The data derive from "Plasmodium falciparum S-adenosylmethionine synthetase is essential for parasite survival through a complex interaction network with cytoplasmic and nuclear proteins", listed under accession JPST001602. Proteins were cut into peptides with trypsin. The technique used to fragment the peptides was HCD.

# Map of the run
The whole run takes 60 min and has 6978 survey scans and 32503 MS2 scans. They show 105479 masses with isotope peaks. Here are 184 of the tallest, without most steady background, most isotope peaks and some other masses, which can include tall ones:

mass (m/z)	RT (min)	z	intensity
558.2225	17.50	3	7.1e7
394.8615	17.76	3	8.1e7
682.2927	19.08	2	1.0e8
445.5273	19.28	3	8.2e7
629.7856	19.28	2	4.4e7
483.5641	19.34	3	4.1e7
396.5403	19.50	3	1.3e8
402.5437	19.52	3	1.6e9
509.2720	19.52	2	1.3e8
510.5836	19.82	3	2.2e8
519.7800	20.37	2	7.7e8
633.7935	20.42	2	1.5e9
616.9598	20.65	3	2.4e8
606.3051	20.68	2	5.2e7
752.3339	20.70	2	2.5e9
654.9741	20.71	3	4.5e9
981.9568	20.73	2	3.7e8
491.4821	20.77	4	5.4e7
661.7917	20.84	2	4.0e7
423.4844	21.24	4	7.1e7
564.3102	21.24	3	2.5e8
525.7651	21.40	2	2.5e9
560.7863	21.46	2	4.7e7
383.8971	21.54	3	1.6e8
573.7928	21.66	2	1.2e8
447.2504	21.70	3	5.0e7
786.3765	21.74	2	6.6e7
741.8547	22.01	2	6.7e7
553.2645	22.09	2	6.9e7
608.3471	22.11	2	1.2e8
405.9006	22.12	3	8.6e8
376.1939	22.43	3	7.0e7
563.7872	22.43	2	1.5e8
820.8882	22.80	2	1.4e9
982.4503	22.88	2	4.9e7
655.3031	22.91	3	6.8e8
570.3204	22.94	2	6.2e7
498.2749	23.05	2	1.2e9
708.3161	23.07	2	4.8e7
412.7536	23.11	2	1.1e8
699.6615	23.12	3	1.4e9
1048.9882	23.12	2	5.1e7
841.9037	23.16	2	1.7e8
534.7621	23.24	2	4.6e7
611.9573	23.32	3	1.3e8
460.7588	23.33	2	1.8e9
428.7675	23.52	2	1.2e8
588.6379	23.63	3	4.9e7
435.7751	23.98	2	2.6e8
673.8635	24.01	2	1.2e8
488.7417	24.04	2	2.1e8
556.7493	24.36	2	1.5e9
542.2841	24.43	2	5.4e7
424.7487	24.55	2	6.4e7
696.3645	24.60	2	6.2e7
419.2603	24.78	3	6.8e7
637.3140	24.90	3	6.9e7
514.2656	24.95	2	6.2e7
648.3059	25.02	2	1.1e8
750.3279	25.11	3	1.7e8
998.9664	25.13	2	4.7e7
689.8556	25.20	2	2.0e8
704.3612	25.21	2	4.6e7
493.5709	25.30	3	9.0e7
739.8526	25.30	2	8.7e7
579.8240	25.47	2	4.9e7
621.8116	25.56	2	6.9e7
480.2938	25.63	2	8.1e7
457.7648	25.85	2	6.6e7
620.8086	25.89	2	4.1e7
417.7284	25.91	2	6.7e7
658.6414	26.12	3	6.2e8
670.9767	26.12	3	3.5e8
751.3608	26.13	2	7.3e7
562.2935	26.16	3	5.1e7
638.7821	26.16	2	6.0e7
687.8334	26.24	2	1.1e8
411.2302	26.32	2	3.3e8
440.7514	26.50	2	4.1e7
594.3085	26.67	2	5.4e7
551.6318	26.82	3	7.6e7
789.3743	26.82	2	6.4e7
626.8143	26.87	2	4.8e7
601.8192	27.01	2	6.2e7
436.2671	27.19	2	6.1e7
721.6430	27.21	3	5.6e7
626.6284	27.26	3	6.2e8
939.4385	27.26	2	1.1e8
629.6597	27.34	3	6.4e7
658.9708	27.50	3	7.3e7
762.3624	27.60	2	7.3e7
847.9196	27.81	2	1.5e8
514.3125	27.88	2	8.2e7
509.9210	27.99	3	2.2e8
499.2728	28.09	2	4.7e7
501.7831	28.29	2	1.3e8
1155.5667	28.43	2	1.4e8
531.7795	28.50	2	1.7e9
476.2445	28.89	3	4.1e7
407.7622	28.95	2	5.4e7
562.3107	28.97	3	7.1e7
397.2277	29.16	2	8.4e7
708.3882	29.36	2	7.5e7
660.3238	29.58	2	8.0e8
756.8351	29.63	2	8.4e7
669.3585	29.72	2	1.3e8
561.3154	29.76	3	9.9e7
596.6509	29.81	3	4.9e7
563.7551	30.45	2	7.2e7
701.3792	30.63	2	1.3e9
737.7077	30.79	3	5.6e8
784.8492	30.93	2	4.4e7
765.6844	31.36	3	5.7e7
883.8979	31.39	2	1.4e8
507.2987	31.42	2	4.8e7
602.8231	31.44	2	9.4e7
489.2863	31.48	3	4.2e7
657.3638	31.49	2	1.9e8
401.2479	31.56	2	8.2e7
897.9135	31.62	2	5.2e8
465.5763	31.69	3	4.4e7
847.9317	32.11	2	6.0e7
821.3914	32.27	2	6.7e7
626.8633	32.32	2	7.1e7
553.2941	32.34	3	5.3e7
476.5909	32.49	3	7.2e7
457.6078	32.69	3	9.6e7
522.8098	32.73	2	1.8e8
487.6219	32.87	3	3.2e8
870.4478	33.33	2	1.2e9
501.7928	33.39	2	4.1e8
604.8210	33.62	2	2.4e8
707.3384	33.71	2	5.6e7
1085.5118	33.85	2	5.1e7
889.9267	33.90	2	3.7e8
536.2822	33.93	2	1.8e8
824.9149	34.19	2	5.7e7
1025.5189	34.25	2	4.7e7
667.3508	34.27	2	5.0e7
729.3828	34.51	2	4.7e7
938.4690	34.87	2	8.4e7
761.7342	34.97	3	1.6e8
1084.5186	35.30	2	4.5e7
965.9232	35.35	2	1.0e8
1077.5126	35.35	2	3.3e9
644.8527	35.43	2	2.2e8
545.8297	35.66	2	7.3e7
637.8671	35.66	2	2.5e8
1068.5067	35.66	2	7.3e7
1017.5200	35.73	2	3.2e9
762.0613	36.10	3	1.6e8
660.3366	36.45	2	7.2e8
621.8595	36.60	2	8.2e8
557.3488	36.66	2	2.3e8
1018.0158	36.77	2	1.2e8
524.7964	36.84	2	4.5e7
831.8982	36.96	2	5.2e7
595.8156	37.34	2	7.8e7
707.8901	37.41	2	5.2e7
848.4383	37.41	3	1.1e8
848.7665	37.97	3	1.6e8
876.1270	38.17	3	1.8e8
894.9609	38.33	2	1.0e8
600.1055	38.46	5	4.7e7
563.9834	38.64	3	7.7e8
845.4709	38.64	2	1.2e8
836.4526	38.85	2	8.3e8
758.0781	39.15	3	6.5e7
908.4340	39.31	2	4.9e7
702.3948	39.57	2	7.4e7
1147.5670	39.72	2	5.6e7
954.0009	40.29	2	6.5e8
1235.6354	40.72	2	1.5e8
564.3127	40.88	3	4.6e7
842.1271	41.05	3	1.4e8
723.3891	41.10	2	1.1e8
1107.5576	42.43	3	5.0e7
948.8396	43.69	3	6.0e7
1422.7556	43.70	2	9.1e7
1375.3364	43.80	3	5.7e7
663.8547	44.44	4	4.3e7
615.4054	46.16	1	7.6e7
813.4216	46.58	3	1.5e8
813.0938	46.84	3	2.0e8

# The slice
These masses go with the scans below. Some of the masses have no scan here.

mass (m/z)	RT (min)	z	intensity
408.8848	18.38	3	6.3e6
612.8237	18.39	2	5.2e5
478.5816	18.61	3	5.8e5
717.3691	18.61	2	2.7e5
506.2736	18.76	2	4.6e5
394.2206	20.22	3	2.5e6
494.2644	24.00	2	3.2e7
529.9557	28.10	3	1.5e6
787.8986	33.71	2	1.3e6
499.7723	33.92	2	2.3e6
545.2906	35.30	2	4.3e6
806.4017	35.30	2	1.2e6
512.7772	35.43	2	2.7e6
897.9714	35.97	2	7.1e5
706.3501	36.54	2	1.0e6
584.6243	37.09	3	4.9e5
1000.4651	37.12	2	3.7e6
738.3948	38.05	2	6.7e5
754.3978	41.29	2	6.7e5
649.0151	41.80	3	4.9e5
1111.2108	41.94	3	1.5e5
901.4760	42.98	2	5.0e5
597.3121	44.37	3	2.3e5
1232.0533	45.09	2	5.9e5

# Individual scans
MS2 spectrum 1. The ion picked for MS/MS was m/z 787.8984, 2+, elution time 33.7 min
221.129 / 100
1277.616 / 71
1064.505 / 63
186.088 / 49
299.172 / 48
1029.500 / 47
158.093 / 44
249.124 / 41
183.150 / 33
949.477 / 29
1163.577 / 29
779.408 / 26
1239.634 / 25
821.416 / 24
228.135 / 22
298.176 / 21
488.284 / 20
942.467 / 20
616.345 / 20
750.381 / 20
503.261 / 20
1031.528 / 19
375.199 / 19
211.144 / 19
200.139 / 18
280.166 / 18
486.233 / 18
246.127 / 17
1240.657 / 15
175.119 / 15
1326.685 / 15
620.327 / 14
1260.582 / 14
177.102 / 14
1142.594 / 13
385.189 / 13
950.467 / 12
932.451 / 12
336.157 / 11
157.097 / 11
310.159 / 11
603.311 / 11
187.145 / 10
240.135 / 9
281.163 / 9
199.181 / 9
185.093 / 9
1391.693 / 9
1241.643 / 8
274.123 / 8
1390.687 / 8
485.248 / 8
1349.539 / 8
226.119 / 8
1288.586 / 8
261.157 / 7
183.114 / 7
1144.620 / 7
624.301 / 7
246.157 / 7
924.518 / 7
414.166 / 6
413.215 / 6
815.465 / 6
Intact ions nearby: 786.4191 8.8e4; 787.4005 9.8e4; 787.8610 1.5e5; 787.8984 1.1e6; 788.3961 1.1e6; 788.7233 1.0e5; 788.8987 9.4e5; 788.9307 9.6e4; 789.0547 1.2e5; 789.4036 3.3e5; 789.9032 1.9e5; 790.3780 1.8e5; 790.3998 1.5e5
ID: TFSPLSYYIQNNK
Match probability: 0.99
Annotation: 261.157 -> y2 | 375.199 -> y3 | 503.261 -> y4 | 616.345 -> y5 | 779.408 -> y6 | 942.467 -> y7 | 1029.500 -> y8 | 1142.594 -> y9 | 1239.634 -> y10 | 620.327 -> y10++ | 1326.685 -> y11 | 249.124 -> b2 | 336.157 -> b3 | 485.248 -> y4-H2O | 486.233 -> y4-NH3 | 221.129 -> a2 | 280.166 -> internal SPL-H2O | 298.176 -> internal SPL | 414.166 -> internal SYY | 624.301 -> internal PLSYY

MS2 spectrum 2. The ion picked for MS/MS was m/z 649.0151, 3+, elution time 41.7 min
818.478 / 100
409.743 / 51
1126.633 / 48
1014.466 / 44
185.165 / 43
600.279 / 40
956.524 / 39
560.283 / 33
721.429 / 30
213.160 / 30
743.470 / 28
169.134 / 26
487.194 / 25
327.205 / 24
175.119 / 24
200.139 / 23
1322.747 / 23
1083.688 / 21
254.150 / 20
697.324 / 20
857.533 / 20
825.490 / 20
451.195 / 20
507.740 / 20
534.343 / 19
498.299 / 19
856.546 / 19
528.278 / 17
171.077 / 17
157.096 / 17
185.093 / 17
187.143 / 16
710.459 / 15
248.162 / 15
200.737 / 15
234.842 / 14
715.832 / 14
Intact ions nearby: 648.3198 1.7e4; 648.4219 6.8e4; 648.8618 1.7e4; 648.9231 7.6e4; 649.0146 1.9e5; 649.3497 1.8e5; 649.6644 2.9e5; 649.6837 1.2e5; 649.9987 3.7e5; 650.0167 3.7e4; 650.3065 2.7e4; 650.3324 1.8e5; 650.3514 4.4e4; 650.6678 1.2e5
ID: SFHDLPPYGIPSLFNIK
Match probability: 0.90
Annotation: 721.429 -> y6 | 818.478 -> y7 | 409.743 -> y7++ | 487.194 -> b4 | 600.279 -> b5 | 697.324 -> b6 | 1014.466 -> b9 | 507.740 -> b9++

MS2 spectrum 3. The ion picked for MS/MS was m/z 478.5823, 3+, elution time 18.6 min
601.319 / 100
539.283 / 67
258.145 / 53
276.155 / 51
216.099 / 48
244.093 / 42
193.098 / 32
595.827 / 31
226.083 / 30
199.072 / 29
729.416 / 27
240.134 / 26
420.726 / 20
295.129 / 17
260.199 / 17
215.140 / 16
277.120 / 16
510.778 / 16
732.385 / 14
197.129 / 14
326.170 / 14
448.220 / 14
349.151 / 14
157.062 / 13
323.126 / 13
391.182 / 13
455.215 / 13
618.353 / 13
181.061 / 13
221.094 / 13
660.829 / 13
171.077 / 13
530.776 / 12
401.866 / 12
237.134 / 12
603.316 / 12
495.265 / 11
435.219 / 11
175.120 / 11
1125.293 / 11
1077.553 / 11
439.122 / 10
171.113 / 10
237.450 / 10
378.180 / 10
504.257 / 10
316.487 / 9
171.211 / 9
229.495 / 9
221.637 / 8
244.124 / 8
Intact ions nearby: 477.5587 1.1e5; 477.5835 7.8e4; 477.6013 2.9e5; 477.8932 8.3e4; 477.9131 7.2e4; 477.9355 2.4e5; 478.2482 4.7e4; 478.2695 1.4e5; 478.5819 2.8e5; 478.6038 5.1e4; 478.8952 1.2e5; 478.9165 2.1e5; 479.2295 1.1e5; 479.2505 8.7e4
ID: NEIGYQKPLDEK
Match probability: 0.99
Annotation: 276.155 -> y2 | 391.182 -> y3 | 601.319 -> y5 | 729.416 -> y6 | 510.778 -> y8++ | 1077.553 -> y9 | 539.283 -> y9++ | 595.827 -> y10++ | 244.093 -> b2 | 258.145 -> y2-H2O | 244.124 -> y4-NH3++ | 420.726 -> y7-NH3++ | 530.776 -> y9-NH3++ | 226.083 -> b2-H2O | 216.099 -> a2 | 171.113 -> internal IG | 193.098 -> internal GY-CO | 221.094 -> internal GY | 326.170 -> internal PLD | 349.151 -> internal GYQ | 455.215 -> internal PLDE

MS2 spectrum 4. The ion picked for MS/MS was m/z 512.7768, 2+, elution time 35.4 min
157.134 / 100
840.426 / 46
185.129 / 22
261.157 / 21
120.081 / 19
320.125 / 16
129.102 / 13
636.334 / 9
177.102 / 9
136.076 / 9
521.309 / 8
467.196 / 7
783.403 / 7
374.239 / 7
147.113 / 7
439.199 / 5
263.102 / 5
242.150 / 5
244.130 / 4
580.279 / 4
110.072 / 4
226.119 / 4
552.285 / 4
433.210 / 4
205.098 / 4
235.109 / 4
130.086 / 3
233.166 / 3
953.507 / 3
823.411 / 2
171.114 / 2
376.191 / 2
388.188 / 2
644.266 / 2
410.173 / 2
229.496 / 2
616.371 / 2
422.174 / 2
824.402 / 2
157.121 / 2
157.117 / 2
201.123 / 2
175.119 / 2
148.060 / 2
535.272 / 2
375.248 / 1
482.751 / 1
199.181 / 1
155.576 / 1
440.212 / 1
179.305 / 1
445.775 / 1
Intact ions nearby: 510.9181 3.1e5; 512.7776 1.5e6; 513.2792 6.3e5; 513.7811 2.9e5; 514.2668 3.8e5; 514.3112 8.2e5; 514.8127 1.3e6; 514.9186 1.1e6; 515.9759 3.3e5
ID: ALGFDFLNK
Match probability: 0.99
Annotation: 147.113 -> y1 | 261.157 -> y2 | 374.239 -> y3 | 521.309 -> y4 | 636.334 -> y5 | 783.403 -> y6 | 840.426 -> y7 | 953.507 -> y8 | 185.129 -> b2 | 242.150 -> b3 | 129.102 -> y1-H2O | 130.086 -> y1-NH3 | 244.130 -> y2-NH3 | 157.134 -> a2 | 171.114 -> internal LG | 177.102 -> internal GF-CO | 205.098 -> internal GF | 235.109 -> internal FD-CO | 263.102 -> internal FD | 320.125 -> internal GFD | 410.173 -> internal FDF | 433.210 -> internal LGFD | 467.196 -> internal GFDF | 120.081 -> Imm-F

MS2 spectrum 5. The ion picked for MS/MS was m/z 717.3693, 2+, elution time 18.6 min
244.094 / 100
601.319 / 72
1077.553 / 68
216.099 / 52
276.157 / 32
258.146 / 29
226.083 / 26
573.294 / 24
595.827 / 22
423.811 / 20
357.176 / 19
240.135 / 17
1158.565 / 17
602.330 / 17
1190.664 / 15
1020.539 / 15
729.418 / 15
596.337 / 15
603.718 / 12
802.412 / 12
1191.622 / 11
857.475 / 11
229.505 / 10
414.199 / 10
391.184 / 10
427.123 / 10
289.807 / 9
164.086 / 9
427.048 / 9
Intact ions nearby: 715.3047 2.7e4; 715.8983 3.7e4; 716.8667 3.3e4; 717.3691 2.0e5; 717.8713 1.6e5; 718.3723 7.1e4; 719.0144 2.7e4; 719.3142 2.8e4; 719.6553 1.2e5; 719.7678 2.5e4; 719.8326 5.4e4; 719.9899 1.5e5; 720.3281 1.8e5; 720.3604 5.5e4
The same neutral mass as scan 3, at another charge and at about the same time. Shared peaks include that scan's b2, y2, y3, y5, y6, y9 and y10++.
ID: NEIGYQKPLDEK
Match probability: 0.99
Annotation: 276.157 -> y2 | 391.184 -> y3 | 601.319 -> y5 | 729.418 -> y6 | 857.475 -> y7 | 1020.539 -> y8 | 1077.553 -> y9 | 595.827 -> y10++ | 244.094 -> b2 | 357.176 -> b3 | 414.199 -> b4 | 258.146 -> y2-H2O | 226.083 -> b2-H2O | 216.099 -> a2

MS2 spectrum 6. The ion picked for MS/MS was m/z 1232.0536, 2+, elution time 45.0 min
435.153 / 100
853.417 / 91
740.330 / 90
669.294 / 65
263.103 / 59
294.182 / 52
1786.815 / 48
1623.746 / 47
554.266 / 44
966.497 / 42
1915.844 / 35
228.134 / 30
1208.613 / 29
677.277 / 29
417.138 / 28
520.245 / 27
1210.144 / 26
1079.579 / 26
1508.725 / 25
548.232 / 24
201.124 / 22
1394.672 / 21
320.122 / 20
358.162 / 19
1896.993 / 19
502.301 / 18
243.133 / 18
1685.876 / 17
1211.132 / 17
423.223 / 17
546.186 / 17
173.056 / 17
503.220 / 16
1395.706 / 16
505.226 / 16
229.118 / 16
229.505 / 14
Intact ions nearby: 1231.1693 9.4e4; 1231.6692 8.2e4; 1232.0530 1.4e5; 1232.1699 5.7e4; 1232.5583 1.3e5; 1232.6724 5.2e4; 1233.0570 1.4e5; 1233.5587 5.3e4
ID: GDFDIEYDNDAELLLADMEFK
Match probability: 0.99
Annotation: 294.182 -> y2 | 423.223 -> y3 | 554.266 -> y4 | 669.294 -> y5 | 740.330 -> y6 | 853.417 -> y7 | 966.497 -> y8 | 1079.579 -> y9 | 1208.613 -> y10 | 1394.672 -> y12 | 1508.725 -> y13 | 1623.746 -> y14 | 1786.815 -> y15 | 1915.844 -> y16 | 173.056 -> b2 | 320.122 -> b3 | 435.153 -> b4 | 548.232 -> b5 | 677.277 -> b6 | 417.138 -> b4-H2O | 201.124 -> internal DI-CO | 229.118 -> internal DI | 243.133 -> internal IE | 263.103 -> internal DF | 358.162 -> internal DIE | 505.226 -> internal FDIE

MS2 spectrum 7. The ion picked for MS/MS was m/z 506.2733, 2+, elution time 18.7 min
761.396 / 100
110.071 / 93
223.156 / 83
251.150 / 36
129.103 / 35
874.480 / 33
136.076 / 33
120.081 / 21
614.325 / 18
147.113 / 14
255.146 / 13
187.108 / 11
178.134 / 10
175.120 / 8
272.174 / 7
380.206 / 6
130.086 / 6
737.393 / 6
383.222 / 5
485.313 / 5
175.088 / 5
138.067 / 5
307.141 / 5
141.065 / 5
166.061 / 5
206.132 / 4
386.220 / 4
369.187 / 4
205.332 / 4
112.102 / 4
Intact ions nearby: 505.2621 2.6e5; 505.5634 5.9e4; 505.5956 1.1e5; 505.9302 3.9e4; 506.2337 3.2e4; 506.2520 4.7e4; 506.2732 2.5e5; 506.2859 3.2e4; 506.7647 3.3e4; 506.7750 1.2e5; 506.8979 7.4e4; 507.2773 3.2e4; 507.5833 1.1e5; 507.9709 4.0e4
ID: HIFVENPR
Match probability: 0.99
Annotation: 175.120 -> y1 | 272.174 -> y2 | 386.220 -> y3 | 614.325 -> y5 | 761.396 -> y6 | 874.480 -> y7 | 251.150 -> b2 | 255.146 -> y2-NH3 | 369.187 -> y3-NH3 | 380.206 -> b3-H2O | 223.156 -> a2 | 110.071 -> Imm-H | 120.081 -> Imm-F

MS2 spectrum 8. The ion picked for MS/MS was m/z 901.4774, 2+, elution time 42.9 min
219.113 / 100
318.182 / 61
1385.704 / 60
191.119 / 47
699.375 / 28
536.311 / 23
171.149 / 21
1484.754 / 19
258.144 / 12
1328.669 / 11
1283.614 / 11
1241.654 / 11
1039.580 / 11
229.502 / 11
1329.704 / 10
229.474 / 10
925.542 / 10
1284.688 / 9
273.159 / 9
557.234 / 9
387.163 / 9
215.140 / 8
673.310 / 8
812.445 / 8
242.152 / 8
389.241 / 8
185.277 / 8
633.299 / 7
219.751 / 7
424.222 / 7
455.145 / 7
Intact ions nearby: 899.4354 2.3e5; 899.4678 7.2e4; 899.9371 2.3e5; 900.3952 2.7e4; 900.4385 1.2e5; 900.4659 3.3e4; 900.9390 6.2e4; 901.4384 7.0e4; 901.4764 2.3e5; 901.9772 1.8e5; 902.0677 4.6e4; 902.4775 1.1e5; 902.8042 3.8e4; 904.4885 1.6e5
ID: AFVVGSSDNLLYFIEK
Match probability: 0.99
Annotation: 389.241 -> y3 | 536.311 -> y4 | 699.375 -> y5 | 812.445 -> y6 | 925.542 -> y7 | 1039.580 -> y8 | 1241.654 -> y10 | 1328.669 -> y11 | 1385.704 -> y12 | 1484.754 -> y13 | 219.113 -> b2 | 318.182 -> b3 | 258.144 -> y2-H2O | 191.119 -> a2 | 424.222 -> internal LYF

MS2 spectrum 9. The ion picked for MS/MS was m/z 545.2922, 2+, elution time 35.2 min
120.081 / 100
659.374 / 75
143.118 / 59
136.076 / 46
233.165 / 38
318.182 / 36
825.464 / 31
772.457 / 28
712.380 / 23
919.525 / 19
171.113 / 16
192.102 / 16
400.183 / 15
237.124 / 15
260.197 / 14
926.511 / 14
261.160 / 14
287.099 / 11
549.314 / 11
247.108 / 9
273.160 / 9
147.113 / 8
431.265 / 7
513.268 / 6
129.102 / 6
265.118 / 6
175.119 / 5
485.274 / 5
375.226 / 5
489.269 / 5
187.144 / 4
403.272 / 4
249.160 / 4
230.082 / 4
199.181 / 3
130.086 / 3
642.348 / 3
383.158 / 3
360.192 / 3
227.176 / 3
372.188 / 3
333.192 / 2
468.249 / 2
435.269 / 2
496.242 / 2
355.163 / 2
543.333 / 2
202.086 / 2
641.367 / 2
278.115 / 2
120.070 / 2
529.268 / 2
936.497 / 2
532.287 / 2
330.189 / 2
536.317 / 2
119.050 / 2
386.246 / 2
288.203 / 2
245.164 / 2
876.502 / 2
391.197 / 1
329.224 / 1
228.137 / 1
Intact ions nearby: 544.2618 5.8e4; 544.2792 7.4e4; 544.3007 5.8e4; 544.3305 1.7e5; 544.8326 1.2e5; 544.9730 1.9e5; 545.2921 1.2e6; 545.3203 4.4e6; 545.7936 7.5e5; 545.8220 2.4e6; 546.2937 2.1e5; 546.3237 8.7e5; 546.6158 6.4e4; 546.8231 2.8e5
ID: YTLYNFLR
Match probability: 0.99
Annotation: 175.119 -> y1 | 288.203 -> y2 | 435.269 -> y3 | 549.314 -> y4 | 712.380 -> y5 | 825.464 -> y6 | 926.511 -> y7 | 265.118 -> b2 | 532.287 -> y4-NH3 | 247.108 -> b2-H2O | 360.192 -> b3-H2O | 237.124 -> a2 | 391.197 -> internal LYN | 120.081 -> Imm-F | 136.076 -> Imm-Y
Probable co-eluting peptide: GIFIIGNDLK, 2+, precursor 545.32. Ions: 147.113 -> y1 | 171.113 -> b2 | 260.197 -> y2 | 318.182 -> b3 | 375.226 -> y3 | 431.265 -> b4 | 489.269 -> y4 | 659.374 -> y6 | 772.457 -> y7 | 919.525 -> y8

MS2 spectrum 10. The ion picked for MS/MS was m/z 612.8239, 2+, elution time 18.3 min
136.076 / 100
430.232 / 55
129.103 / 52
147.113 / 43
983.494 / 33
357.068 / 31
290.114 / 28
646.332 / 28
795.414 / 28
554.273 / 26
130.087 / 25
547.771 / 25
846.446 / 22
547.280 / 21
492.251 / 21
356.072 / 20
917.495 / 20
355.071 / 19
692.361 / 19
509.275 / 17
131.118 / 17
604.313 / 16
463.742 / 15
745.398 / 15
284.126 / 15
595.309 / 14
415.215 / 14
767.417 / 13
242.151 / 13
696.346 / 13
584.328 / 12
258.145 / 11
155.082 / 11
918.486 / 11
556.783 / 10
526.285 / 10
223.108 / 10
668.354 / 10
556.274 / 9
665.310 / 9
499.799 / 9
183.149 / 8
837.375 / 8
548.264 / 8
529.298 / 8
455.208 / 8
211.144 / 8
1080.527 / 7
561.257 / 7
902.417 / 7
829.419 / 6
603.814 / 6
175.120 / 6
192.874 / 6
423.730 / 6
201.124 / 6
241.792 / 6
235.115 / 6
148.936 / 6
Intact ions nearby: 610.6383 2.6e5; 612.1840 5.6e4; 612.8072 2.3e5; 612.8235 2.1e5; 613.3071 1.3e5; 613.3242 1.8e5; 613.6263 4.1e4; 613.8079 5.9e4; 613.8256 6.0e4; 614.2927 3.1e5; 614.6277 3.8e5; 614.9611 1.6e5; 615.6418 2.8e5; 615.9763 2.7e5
ID: IQGPHYVPGEK
Match probability: 0.99
Annotation: 147.113 -> y1 | 430.232 -> y4 | 529.298 -> y5 | 692.361 -> y6 | 829.419 -> y7 | 415.215 -> y7++ | 463.742 -> y8++ | 983.494 -> y9 | 492.251 -> y9++ | 242.151 -> b2 | 696.346 -> b6 | 795.414 -> b7 | 129.103 -> y1-H2O | 130.087 -> y1-NH3 | 258.145 -> y2-H2O | 547.280 -> y10-H2O++ | 547.771 -> y10-NH3++ | 668.354 -> a6 | 767.417 -> a7 | 603.814 -> precursor-H2O++ | 604.313 -> precursor-NH3++ | 155.082 -> internal GP | 284.126 -> internal PGE | 136.076 -> Imm-Y
Probable co-eluting peptide: GSYATVHTGGFK, 2+, precursor 612.81. Ions: 509.275 -> y5 | 646.332 -> y6 | 745.398 -> y7 | 846.446 -> y8

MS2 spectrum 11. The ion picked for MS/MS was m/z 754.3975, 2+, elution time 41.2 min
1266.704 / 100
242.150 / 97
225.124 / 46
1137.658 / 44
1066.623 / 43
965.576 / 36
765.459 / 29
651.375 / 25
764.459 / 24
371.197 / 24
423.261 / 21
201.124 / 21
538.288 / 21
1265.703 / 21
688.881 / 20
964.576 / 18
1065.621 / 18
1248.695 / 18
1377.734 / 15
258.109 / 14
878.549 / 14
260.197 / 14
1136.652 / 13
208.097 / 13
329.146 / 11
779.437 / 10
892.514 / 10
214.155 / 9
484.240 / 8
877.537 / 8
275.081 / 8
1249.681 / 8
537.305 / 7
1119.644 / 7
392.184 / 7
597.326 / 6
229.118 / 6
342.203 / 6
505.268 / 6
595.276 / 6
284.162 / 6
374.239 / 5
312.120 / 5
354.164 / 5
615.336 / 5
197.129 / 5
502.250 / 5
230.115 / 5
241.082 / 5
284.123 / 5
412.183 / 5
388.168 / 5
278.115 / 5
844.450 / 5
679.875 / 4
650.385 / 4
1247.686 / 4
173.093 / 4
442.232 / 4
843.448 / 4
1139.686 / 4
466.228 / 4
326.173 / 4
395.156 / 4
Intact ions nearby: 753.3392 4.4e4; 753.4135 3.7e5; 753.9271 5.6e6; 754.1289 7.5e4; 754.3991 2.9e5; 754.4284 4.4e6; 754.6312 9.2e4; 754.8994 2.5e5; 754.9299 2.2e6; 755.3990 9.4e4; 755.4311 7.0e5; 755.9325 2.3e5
ID: DIC(+57.02)NLLEIYNLK
Match probability: 0.90
Annotation: 260.197 -> y2 | 374.239 -> y3 | 537.305 -> y4 | 650.385 -> y5 | 779.437 -> y6 | 892.514 -> y7 | 1119.644 -> y9 | 229.118 -> b2 | 201.124 -> a2
Probable co-eluting peptide: LQEATSILLDYLK, 2+, precursor 753.93. Ions: 242.150 -> b2 | 423.261 -> y3 | 442.232 -> b4 | 538.288 -> y4 | 651.375 -> y5 | 764.459 -> y6 | 877.537 -> y7 | 964.576 -> y8 | 1065.621 -> y9 | 1136.652 -> y10 | 1265.703 -> y11

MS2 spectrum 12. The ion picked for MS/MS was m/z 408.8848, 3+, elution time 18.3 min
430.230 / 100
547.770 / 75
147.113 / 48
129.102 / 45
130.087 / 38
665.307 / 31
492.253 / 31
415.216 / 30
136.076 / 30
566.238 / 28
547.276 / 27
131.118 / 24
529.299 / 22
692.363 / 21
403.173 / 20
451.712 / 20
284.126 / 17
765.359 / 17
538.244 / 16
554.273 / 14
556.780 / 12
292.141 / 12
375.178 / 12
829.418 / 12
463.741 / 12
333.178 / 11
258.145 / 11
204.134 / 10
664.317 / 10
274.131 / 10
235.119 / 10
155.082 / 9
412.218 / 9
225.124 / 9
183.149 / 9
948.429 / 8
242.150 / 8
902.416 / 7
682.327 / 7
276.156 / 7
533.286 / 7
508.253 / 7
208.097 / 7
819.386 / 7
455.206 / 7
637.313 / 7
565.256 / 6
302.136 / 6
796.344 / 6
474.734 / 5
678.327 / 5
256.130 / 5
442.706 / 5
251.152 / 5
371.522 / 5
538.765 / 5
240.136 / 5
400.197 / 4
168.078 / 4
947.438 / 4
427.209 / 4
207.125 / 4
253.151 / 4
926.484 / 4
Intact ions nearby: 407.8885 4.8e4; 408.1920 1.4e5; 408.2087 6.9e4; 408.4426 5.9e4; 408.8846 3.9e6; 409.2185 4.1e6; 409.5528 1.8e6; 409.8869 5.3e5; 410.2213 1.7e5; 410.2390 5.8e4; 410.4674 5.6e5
The same neutral mass as scan 10, in a different charge state and at about the same time. Recurring here: scan 10's y1, y4, y5, y6, y7, y7++, y8++ and y9++.
ID: IQGPHYVPGEK
Match probability: 0.99
Annotation: 147.113 -> y1 | 276.156 -> y2 | 333.178 -> y3 | 430.230 -> y4 | 529.299 -> y5 | 692.363 -> y6 | 829.418 -> y7 | 415.216 -> y7++ | 926.484 -> y8 | 463.741 -> y8++ | 492.253 -> y9++ | 242.150 -> b2 | 533.286 -> b5 | 129.102 -> y1-H2O | 130.087 -> y1-NH3 | 258.145 -> y2-H2O | 412.218 -> y4-H2O | 547.276 -> y10-H2O++ | 547.770 -> y10-NH3++ | 225.124 -> b2-NH3 | 155.082 -> internal GP | 207.125 -> internal PH-CO | 235.119 -> internal PH | 284.126 -> internal PGE | 292.141 -> internal GPH | 400.197 -> internal HYV | 455.206 -> internal GPHY | 136.076 -> Imm-Y

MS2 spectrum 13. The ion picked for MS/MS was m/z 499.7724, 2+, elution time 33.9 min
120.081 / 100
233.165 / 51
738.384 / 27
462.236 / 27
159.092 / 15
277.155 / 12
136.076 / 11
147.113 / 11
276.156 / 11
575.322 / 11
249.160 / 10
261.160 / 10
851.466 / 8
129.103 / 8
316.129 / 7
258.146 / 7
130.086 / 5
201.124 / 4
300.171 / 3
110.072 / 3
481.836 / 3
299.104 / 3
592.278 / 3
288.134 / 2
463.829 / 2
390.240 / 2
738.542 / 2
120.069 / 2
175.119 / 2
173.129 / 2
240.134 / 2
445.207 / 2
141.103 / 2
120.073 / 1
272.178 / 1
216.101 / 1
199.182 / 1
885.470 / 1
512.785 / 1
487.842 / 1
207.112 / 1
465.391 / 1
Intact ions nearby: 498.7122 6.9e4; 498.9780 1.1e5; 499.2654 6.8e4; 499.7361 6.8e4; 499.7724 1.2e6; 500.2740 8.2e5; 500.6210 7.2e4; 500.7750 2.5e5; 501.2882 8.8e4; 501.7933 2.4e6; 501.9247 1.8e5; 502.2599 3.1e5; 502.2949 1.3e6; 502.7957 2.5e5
ID: FLYIWEK
Match probability: 0.99
Annotation: 147.113 -> y1 | 276.156 -> y2 | 462.236 -> y3 | 575.322 -> y4 | 738.384 -> y5 | 851.466 -> y6 | 261.160 -> b2 | 129.103 -> y1-H2O | 130.086 -> y1-NH3 | 258.146 -> y2-H2O | 445.207 -> y3-NH3 | 233.165 -> a2 | 249.160 -> internal LY-CO | 272.178 -> internal IW-CO | 277.155 -> internal LY | 288.134 -> internal WE-CO | 300.171 -> internal IW | 316.129 -> internal WE | 390.240 -> internal LYI | 592.278 -> internal YIWE | 120.081 -> Imm-F | 136.076 -> Imm-Y | 159.092 -> Imm-W

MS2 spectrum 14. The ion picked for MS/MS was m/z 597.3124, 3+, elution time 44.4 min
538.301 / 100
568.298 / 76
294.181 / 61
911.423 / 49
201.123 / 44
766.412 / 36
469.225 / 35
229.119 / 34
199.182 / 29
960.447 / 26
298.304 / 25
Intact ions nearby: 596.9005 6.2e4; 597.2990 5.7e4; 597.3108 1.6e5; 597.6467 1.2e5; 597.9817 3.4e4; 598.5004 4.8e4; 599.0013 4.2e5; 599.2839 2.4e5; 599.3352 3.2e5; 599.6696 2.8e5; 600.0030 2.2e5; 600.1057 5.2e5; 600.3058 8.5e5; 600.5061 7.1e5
ID: SMIHVIDDLDIPFFK
Match probability: 0.90
Annotation: 294.181 -> y2 | 538.301 -> y4 | 766.412 -> y6 | 469.225 -> b4 | 568.298 -> b5 | 911.423 -> b8 | 201.123 -> internal ID-CO | 229.119 -> internal ID

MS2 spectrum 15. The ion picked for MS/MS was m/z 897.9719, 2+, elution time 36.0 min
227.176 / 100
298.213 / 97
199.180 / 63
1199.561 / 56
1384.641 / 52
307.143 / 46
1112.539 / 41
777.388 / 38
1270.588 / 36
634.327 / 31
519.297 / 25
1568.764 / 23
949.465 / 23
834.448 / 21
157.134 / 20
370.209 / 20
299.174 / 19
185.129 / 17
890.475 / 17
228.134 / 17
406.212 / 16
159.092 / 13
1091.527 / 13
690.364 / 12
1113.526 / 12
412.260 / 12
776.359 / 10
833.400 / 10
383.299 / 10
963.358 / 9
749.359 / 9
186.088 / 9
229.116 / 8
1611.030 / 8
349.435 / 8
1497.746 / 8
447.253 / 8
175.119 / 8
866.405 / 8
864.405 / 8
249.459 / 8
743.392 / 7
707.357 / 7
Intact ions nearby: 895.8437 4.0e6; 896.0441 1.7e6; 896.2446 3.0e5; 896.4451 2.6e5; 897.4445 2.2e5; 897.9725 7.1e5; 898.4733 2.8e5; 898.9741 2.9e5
ID: ILALNASYDSIDLVC(+57.02)K
Match probability: 0.99
Annotation: 307.143 -> y2 | 406.212 -> y3 | 519.297 -> y4 | 634.327 -> y5 | 834.448 -> y7 | 949.465 -> y8 | 1112.539 -> y9 | 1199.561 -> y10 | 1270.588 -> y11 | 1384.641 -> y12 | 749.359 -> y13++ | 1568.764 -> y14 | 227.176 -> b2 | 298.213 -> b3 | 199.180 -> a2 | 157.134 -> internal LA-CO | 185.129 -> internal LA | 186.088 -> internal NA | 228.134 -> internal LN | 370.209 -> internal ALNA

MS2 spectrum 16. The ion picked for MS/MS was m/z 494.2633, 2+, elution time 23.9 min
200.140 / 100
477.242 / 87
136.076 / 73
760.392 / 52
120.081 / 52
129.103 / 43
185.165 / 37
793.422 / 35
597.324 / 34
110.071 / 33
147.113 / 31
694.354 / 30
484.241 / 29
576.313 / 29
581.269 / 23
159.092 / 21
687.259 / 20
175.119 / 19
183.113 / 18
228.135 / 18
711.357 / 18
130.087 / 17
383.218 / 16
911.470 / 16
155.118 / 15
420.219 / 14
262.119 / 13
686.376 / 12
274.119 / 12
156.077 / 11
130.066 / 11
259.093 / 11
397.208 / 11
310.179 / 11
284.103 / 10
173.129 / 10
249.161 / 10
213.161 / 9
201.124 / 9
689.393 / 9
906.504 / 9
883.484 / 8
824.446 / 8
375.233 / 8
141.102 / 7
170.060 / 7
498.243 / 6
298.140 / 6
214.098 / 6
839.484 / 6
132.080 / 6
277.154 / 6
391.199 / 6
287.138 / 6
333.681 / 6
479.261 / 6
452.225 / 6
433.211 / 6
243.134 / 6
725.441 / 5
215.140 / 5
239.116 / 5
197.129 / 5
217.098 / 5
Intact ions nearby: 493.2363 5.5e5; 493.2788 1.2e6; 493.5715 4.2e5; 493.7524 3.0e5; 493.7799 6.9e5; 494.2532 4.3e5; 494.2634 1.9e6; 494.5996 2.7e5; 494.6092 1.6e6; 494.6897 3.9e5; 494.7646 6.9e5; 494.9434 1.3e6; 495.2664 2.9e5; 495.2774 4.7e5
ID: NLYLSSYK
Match probability: 0.99
Annotation: 147.113 -> y1 | 310.179 -> y2 | 397.208 -> y3 | 484.241 -> y4 | 597.324 -> y5 | 760.392 -> y6 | 228.135 -> b2 | 391.199 -> b3 | 129.103 -> y1-H2O | 130.087 -> y1-NH3 | 200.140 -> a2 | 136.076 -> Imm-Y

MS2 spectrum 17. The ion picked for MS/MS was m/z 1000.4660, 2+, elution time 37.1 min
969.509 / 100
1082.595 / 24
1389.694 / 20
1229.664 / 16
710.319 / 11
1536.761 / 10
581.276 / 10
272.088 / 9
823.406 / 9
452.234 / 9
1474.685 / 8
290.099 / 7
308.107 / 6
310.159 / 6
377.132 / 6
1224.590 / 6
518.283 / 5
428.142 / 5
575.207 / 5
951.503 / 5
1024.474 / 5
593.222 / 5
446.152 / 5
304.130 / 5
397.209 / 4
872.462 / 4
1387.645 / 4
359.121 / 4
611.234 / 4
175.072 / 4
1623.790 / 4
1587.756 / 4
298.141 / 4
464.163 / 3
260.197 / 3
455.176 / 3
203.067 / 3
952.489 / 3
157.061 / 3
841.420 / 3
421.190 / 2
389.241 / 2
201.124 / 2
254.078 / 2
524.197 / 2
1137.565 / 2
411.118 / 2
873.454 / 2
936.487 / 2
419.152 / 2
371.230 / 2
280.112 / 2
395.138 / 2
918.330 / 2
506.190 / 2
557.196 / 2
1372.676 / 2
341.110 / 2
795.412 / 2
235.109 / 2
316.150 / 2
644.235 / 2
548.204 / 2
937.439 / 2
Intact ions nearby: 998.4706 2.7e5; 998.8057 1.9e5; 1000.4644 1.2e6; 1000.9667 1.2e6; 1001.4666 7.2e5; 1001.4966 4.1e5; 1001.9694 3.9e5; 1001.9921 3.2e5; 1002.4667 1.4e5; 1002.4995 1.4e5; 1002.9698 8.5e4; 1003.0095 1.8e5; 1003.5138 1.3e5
ID: SSDSSFC(+57.02)FLPK(+226.08)EELK
Match probability: 0.90
Annotation: 260.197 -> y2 | 389.241 -> y3 | 518.283 -> y4 | 872.462 -> y5 | 969.509 -> y6 | 1082.595 -> y7 | 1229.664 -> y8 | 1389.694 -> y9 | 1536.761 -> y10 | 1623.790 -> y11 | 175.072 -> b2 | 290.099 -> b3 | 377.132 -> b4 | 464.163 -> b5 | 611.234 -> b6 | 918.330 -> b8 | 371.230 -> y3-H2O | 951.503 -> y6-H2O | 952.489 -> y6-NH3 | 1372.676 -> y9-NH3 | 157.061 -> b2-H2O | 272.088 -> b3-H2O | 359.121 -> b4-H2O | 446.152 -> b5-H2O | 593.222 -> b6-H2O | 203.067 -> internal SD | 235.109 -> internal SF | 280.112 -> internal FC(+57.02)-CO | 308.107 -> internal FC(+57.02) | 395.138 -> internal SFC(+57.02) | 421.190 -> internal C(+57.02)FL | 452.234 -> internal PK(+226.08) | 455.176 -> internal FC(+57.02)F | 581.276 -> internal PK(+226.08)E | 710.319 -> internal PK(+226.08)EE | 823.406 -> internal PK(+226.08)EEL

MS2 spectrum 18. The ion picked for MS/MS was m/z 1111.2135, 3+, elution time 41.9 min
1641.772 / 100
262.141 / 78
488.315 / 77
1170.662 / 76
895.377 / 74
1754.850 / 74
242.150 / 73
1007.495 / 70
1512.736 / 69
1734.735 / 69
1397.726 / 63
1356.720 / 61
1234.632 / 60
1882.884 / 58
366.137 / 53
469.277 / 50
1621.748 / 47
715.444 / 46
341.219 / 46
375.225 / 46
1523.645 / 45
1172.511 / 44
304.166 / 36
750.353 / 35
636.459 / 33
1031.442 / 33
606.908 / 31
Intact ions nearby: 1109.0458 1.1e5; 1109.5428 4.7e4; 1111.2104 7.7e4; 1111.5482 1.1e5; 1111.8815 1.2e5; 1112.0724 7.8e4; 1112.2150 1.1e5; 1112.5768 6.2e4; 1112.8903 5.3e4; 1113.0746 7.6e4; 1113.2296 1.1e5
ID: DVEHDIGEYNFDSVINQSVNNNINILIDK
Match probability: 0.60
Close rivals: something else [0.40]
Annotation: 262.141 -> y2 | 375.225 -> y3 | 488.315 -> y4 | 715.444 -> y6 | 1170.662 -> y10 | 895.377 -> b8 | 1172.511 -> b10 | 341.219 -> internal INI

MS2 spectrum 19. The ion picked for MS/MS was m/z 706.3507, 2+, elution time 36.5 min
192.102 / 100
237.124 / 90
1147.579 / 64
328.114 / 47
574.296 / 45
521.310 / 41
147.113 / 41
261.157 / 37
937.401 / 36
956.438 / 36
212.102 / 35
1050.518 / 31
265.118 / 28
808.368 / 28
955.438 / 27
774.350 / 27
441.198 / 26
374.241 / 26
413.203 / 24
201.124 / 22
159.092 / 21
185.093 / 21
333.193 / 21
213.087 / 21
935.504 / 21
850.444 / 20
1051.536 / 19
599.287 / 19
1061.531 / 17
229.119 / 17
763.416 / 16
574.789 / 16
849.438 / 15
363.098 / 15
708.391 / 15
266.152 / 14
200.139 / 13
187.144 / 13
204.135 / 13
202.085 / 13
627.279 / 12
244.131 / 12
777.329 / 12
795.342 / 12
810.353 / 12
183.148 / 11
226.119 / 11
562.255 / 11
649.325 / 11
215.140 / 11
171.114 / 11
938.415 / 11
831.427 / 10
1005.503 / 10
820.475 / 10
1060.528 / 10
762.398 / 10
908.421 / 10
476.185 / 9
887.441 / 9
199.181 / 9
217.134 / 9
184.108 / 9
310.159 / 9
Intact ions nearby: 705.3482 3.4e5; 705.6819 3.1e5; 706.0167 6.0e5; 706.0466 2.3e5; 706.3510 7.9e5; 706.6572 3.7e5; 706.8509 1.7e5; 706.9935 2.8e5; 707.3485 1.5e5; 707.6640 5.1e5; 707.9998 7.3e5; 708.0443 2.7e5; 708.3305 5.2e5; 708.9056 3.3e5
ID: YTPDDIWFLNK
Match probability: 0.99
Annotation: 147.113 -> y1 | 261.157 -> y2 | 374.241 -> y3 | 521.310 -> y4 | 820.475 -> y6 | 935.504 -> y7 | 1050.518 -> y8 | 1147.579 -> y9 | 574.296 -> y9++ | 265.118 -> b2 | 244.131 -> y2-NH3 | 237.124 -> a2 | 328.114 -> internal PDD | 441.198 -> internal PDDI | 627.279 -> internal PDDIW | 774.350 -> internal PDDIWF | 159.092 -> Imm-W
Probable co-eluting peptide: KYEEVISPNVFSC(+57.02)DLWK, 3+, precursor 705.35. Ions: 333.193 -> y2 | 649.325 -> b5 | 808.368 -> y6 | 849.438 -> b7 | 955.438 -> y7 | 1060.528 -> b9

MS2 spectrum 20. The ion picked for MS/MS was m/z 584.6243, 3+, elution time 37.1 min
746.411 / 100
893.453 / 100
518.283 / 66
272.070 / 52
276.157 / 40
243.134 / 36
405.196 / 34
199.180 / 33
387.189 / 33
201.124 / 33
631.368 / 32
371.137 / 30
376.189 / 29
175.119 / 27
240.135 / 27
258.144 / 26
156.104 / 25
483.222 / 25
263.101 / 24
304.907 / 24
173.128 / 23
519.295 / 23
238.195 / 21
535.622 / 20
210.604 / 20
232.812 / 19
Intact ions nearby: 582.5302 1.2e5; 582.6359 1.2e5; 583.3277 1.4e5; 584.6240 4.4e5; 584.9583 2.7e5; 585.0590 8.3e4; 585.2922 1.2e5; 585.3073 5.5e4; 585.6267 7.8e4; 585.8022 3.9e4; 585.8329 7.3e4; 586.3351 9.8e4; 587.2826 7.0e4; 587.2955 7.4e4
ID: EKENMNIFDIIEEK
Match probability: 0.99
Annotation: 276.157 -> y2 | 405.196 -> y3 | 518.283 -> y4 | 631.368 -> y5 | 893.453 -> y7 | 258.144 -> b2 | 387.189 -> b3 | 240.135 -> b2-H2O | 483.222 -> b4-H2O | 243.134 -> internal IE | 263.101 -> internal FD | 376.189 -> internal IFD

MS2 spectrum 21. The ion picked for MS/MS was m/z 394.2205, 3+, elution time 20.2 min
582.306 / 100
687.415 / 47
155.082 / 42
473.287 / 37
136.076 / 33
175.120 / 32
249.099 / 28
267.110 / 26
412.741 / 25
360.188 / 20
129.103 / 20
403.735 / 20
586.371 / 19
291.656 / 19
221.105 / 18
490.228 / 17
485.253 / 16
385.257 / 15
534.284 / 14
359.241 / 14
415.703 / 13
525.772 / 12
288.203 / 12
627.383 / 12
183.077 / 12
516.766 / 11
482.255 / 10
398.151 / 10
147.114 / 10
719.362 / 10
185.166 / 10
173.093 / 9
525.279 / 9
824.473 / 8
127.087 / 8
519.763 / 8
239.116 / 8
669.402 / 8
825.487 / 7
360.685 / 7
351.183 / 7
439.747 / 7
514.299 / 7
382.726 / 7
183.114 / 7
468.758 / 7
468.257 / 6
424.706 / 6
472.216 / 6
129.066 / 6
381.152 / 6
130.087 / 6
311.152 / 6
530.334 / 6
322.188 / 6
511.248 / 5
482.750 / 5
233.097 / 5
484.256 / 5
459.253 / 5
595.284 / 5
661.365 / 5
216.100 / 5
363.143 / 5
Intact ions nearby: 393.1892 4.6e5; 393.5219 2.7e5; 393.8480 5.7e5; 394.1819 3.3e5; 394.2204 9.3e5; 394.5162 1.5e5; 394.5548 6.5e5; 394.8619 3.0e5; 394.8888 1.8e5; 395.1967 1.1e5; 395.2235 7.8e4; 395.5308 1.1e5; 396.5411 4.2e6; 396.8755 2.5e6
ID: LNEHTINALR
Match probability: 0.99
Annotation: 175.120 -> y1 | 288.203 -> y2 | 359.241 -> y3 | 473.287 -> y4 | 586.371 -> y5 | 687.415 -> y6 | 824.473 -> y7 | 412.741 -> y7++ | 534.284 -> y9++ | 595.284 -> b5 | 669.402 -> y6-H2O | 403.735 -> y7-H2O++ | 468.257 -> y8-H2O++ | 525.279 -> y9-H2O++ | 525.772 -> y9-NH3++ | 363.143 -> internal NEH-H2O | 381.152 -> internal NEH | 468.758 -> y8-H2O++ isotope

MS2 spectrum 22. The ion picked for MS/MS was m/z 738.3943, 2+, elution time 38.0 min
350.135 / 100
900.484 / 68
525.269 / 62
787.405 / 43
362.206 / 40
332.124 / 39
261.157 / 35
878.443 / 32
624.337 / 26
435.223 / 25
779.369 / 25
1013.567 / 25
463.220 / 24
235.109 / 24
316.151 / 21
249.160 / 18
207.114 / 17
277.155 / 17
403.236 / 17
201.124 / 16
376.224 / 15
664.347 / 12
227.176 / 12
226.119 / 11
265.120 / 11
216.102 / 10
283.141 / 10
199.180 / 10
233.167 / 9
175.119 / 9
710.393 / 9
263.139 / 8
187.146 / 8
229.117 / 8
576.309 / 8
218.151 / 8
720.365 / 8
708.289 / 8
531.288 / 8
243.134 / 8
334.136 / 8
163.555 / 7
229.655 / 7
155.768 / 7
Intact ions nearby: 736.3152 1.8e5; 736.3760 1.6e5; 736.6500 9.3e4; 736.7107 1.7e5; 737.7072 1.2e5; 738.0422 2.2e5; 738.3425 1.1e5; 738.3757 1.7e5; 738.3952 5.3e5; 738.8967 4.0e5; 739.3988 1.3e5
ID: FSDLILYVYTNK
Match probability: 0.99
Annotation: 261.157 -> y2 | 362.206 -> y3 | 525.269 -> y4 | 624.337 -> y5 | 787.405 -> y6 | 900.484 -> y7 | 1013.567 -> y8 | 235.109 -> b2 | 350.135 -> b3 | 463.220 -> b4 | 576.309 -> b5 | 332.124 -> b3-H2O | 207.114 -> a2 | 435.223 -> a4 | 199.180 -> internal LI-CO | 201.124 -> internal DL-CO | 227.176 -> internal LI | 229.117 -> internal DL | 249.160 -> internal LY-CO | 263.139 -> internal YV | 265.120 -> internal YT | 277.155 -> internal LY | 316.151 -> internal SDL | 376.224 -> internal LYV

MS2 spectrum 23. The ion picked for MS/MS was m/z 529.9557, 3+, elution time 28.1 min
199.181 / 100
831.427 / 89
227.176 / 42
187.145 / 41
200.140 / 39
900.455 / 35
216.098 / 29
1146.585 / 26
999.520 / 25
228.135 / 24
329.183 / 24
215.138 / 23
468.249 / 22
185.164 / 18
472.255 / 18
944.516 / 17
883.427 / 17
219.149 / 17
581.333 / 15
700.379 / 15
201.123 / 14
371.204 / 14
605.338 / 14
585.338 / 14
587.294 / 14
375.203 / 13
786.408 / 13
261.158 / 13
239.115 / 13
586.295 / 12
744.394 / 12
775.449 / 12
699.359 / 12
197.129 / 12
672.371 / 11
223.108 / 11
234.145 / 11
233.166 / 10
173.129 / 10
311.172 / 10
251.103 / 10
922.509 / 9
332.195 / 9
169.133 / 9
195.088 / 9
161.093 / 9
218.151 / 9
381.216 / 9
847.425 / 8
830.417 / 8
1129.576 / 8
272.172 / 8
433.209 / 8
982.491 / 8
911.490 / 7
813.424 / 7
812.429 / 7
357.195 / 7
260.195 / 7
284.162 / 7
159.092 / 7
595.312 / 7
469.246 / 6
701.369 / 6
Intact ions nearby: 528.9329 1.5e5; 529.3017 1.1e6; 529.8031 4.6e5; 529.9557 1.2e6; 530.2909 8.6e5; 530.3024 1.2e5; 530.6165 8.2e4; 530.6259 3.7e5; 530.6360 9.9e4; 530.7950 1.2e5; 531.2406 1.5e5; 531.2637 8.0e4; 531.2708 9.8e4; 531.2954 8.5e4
ID: ITNLFVNNSLTHSK
Match probability: 0.99
Annotation: 234.145 -> y2 | 371.204 -> y3 | 472.255 -> y4 | 585.338 -> y5 | 672.371 -> y6 | 786.408 -> y7 | 900.455 -> y8 | 999.520 -> y9 | 1146.585 -> y10 | 215.138 -> b2 | 329.183 -> b3 | 284.162 -> y5-H2O++ | 883.427 -> y8-NH3 | 982.491 -> y9-NH3 | 1129.576 -> y10-NH3 | 197.129 -> b2-H2O | 311.172 -> b3-H2O | 187.145 -> a2 | 375.203 -> internal NLF
Probable co-eluting peptide: LLSYISYAK, 2+, precursor 529.30. Ions: 218.151 -> y2 | 227.176 -> b2 | 381.216 -> y3 | 468.249 -> y4 | 581.333 -> y5 | 744.394 -> y6 | 831.427 -> y7 | 911.490 -> b8 | 944.516 -> y8

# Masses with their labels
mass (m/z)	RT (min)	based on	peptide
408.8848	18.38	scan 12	IQGPHYVPGEK
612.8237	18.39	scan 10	IQGPHYVPGEK
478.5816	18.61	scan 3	NEIGYQKPLDEK
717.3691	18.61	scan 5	NEIGYQKPLDEK
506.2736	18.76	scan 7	HIFVENPR
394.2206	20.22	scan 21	LNEHTINALR
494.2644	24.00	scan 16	NLYLSSYK
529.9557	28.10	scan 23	ITNLFVNNSLTHSK
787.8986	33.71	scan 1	TFSPLSYYIQNNK
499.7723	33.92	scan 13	FLYIWEK
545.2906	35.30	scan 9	YTLYNFLR
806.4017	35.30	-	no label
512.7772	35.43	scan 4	ALGFDFLNK
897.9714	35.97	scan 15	ILALNASYDSIDLVC(+57.02)K
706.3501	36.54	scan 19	YTPDDIWFLNK
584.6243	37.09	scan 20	EKENMNIFDIIEEK
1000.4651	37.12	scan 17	SSDSSFC(+57.02)FLPK(+226.08)EELK
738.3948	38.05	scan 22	FSDLILYVYTNK
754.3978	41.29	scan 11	DIC(+57.02)NLLEIYNLK
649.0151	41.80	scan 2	SFHDLPPYGIPSLFNIK
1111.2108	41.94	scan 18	DVEHDIGEYNFDSVINQSVNNNINILIDK (uncertain)
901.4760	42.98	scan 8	AFVVGSSDNLLYFIEK
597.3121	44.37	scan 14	SMIHVIDDLDIPFFK
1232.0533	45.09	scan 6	GDFDIEYDNDAELLLADMEFK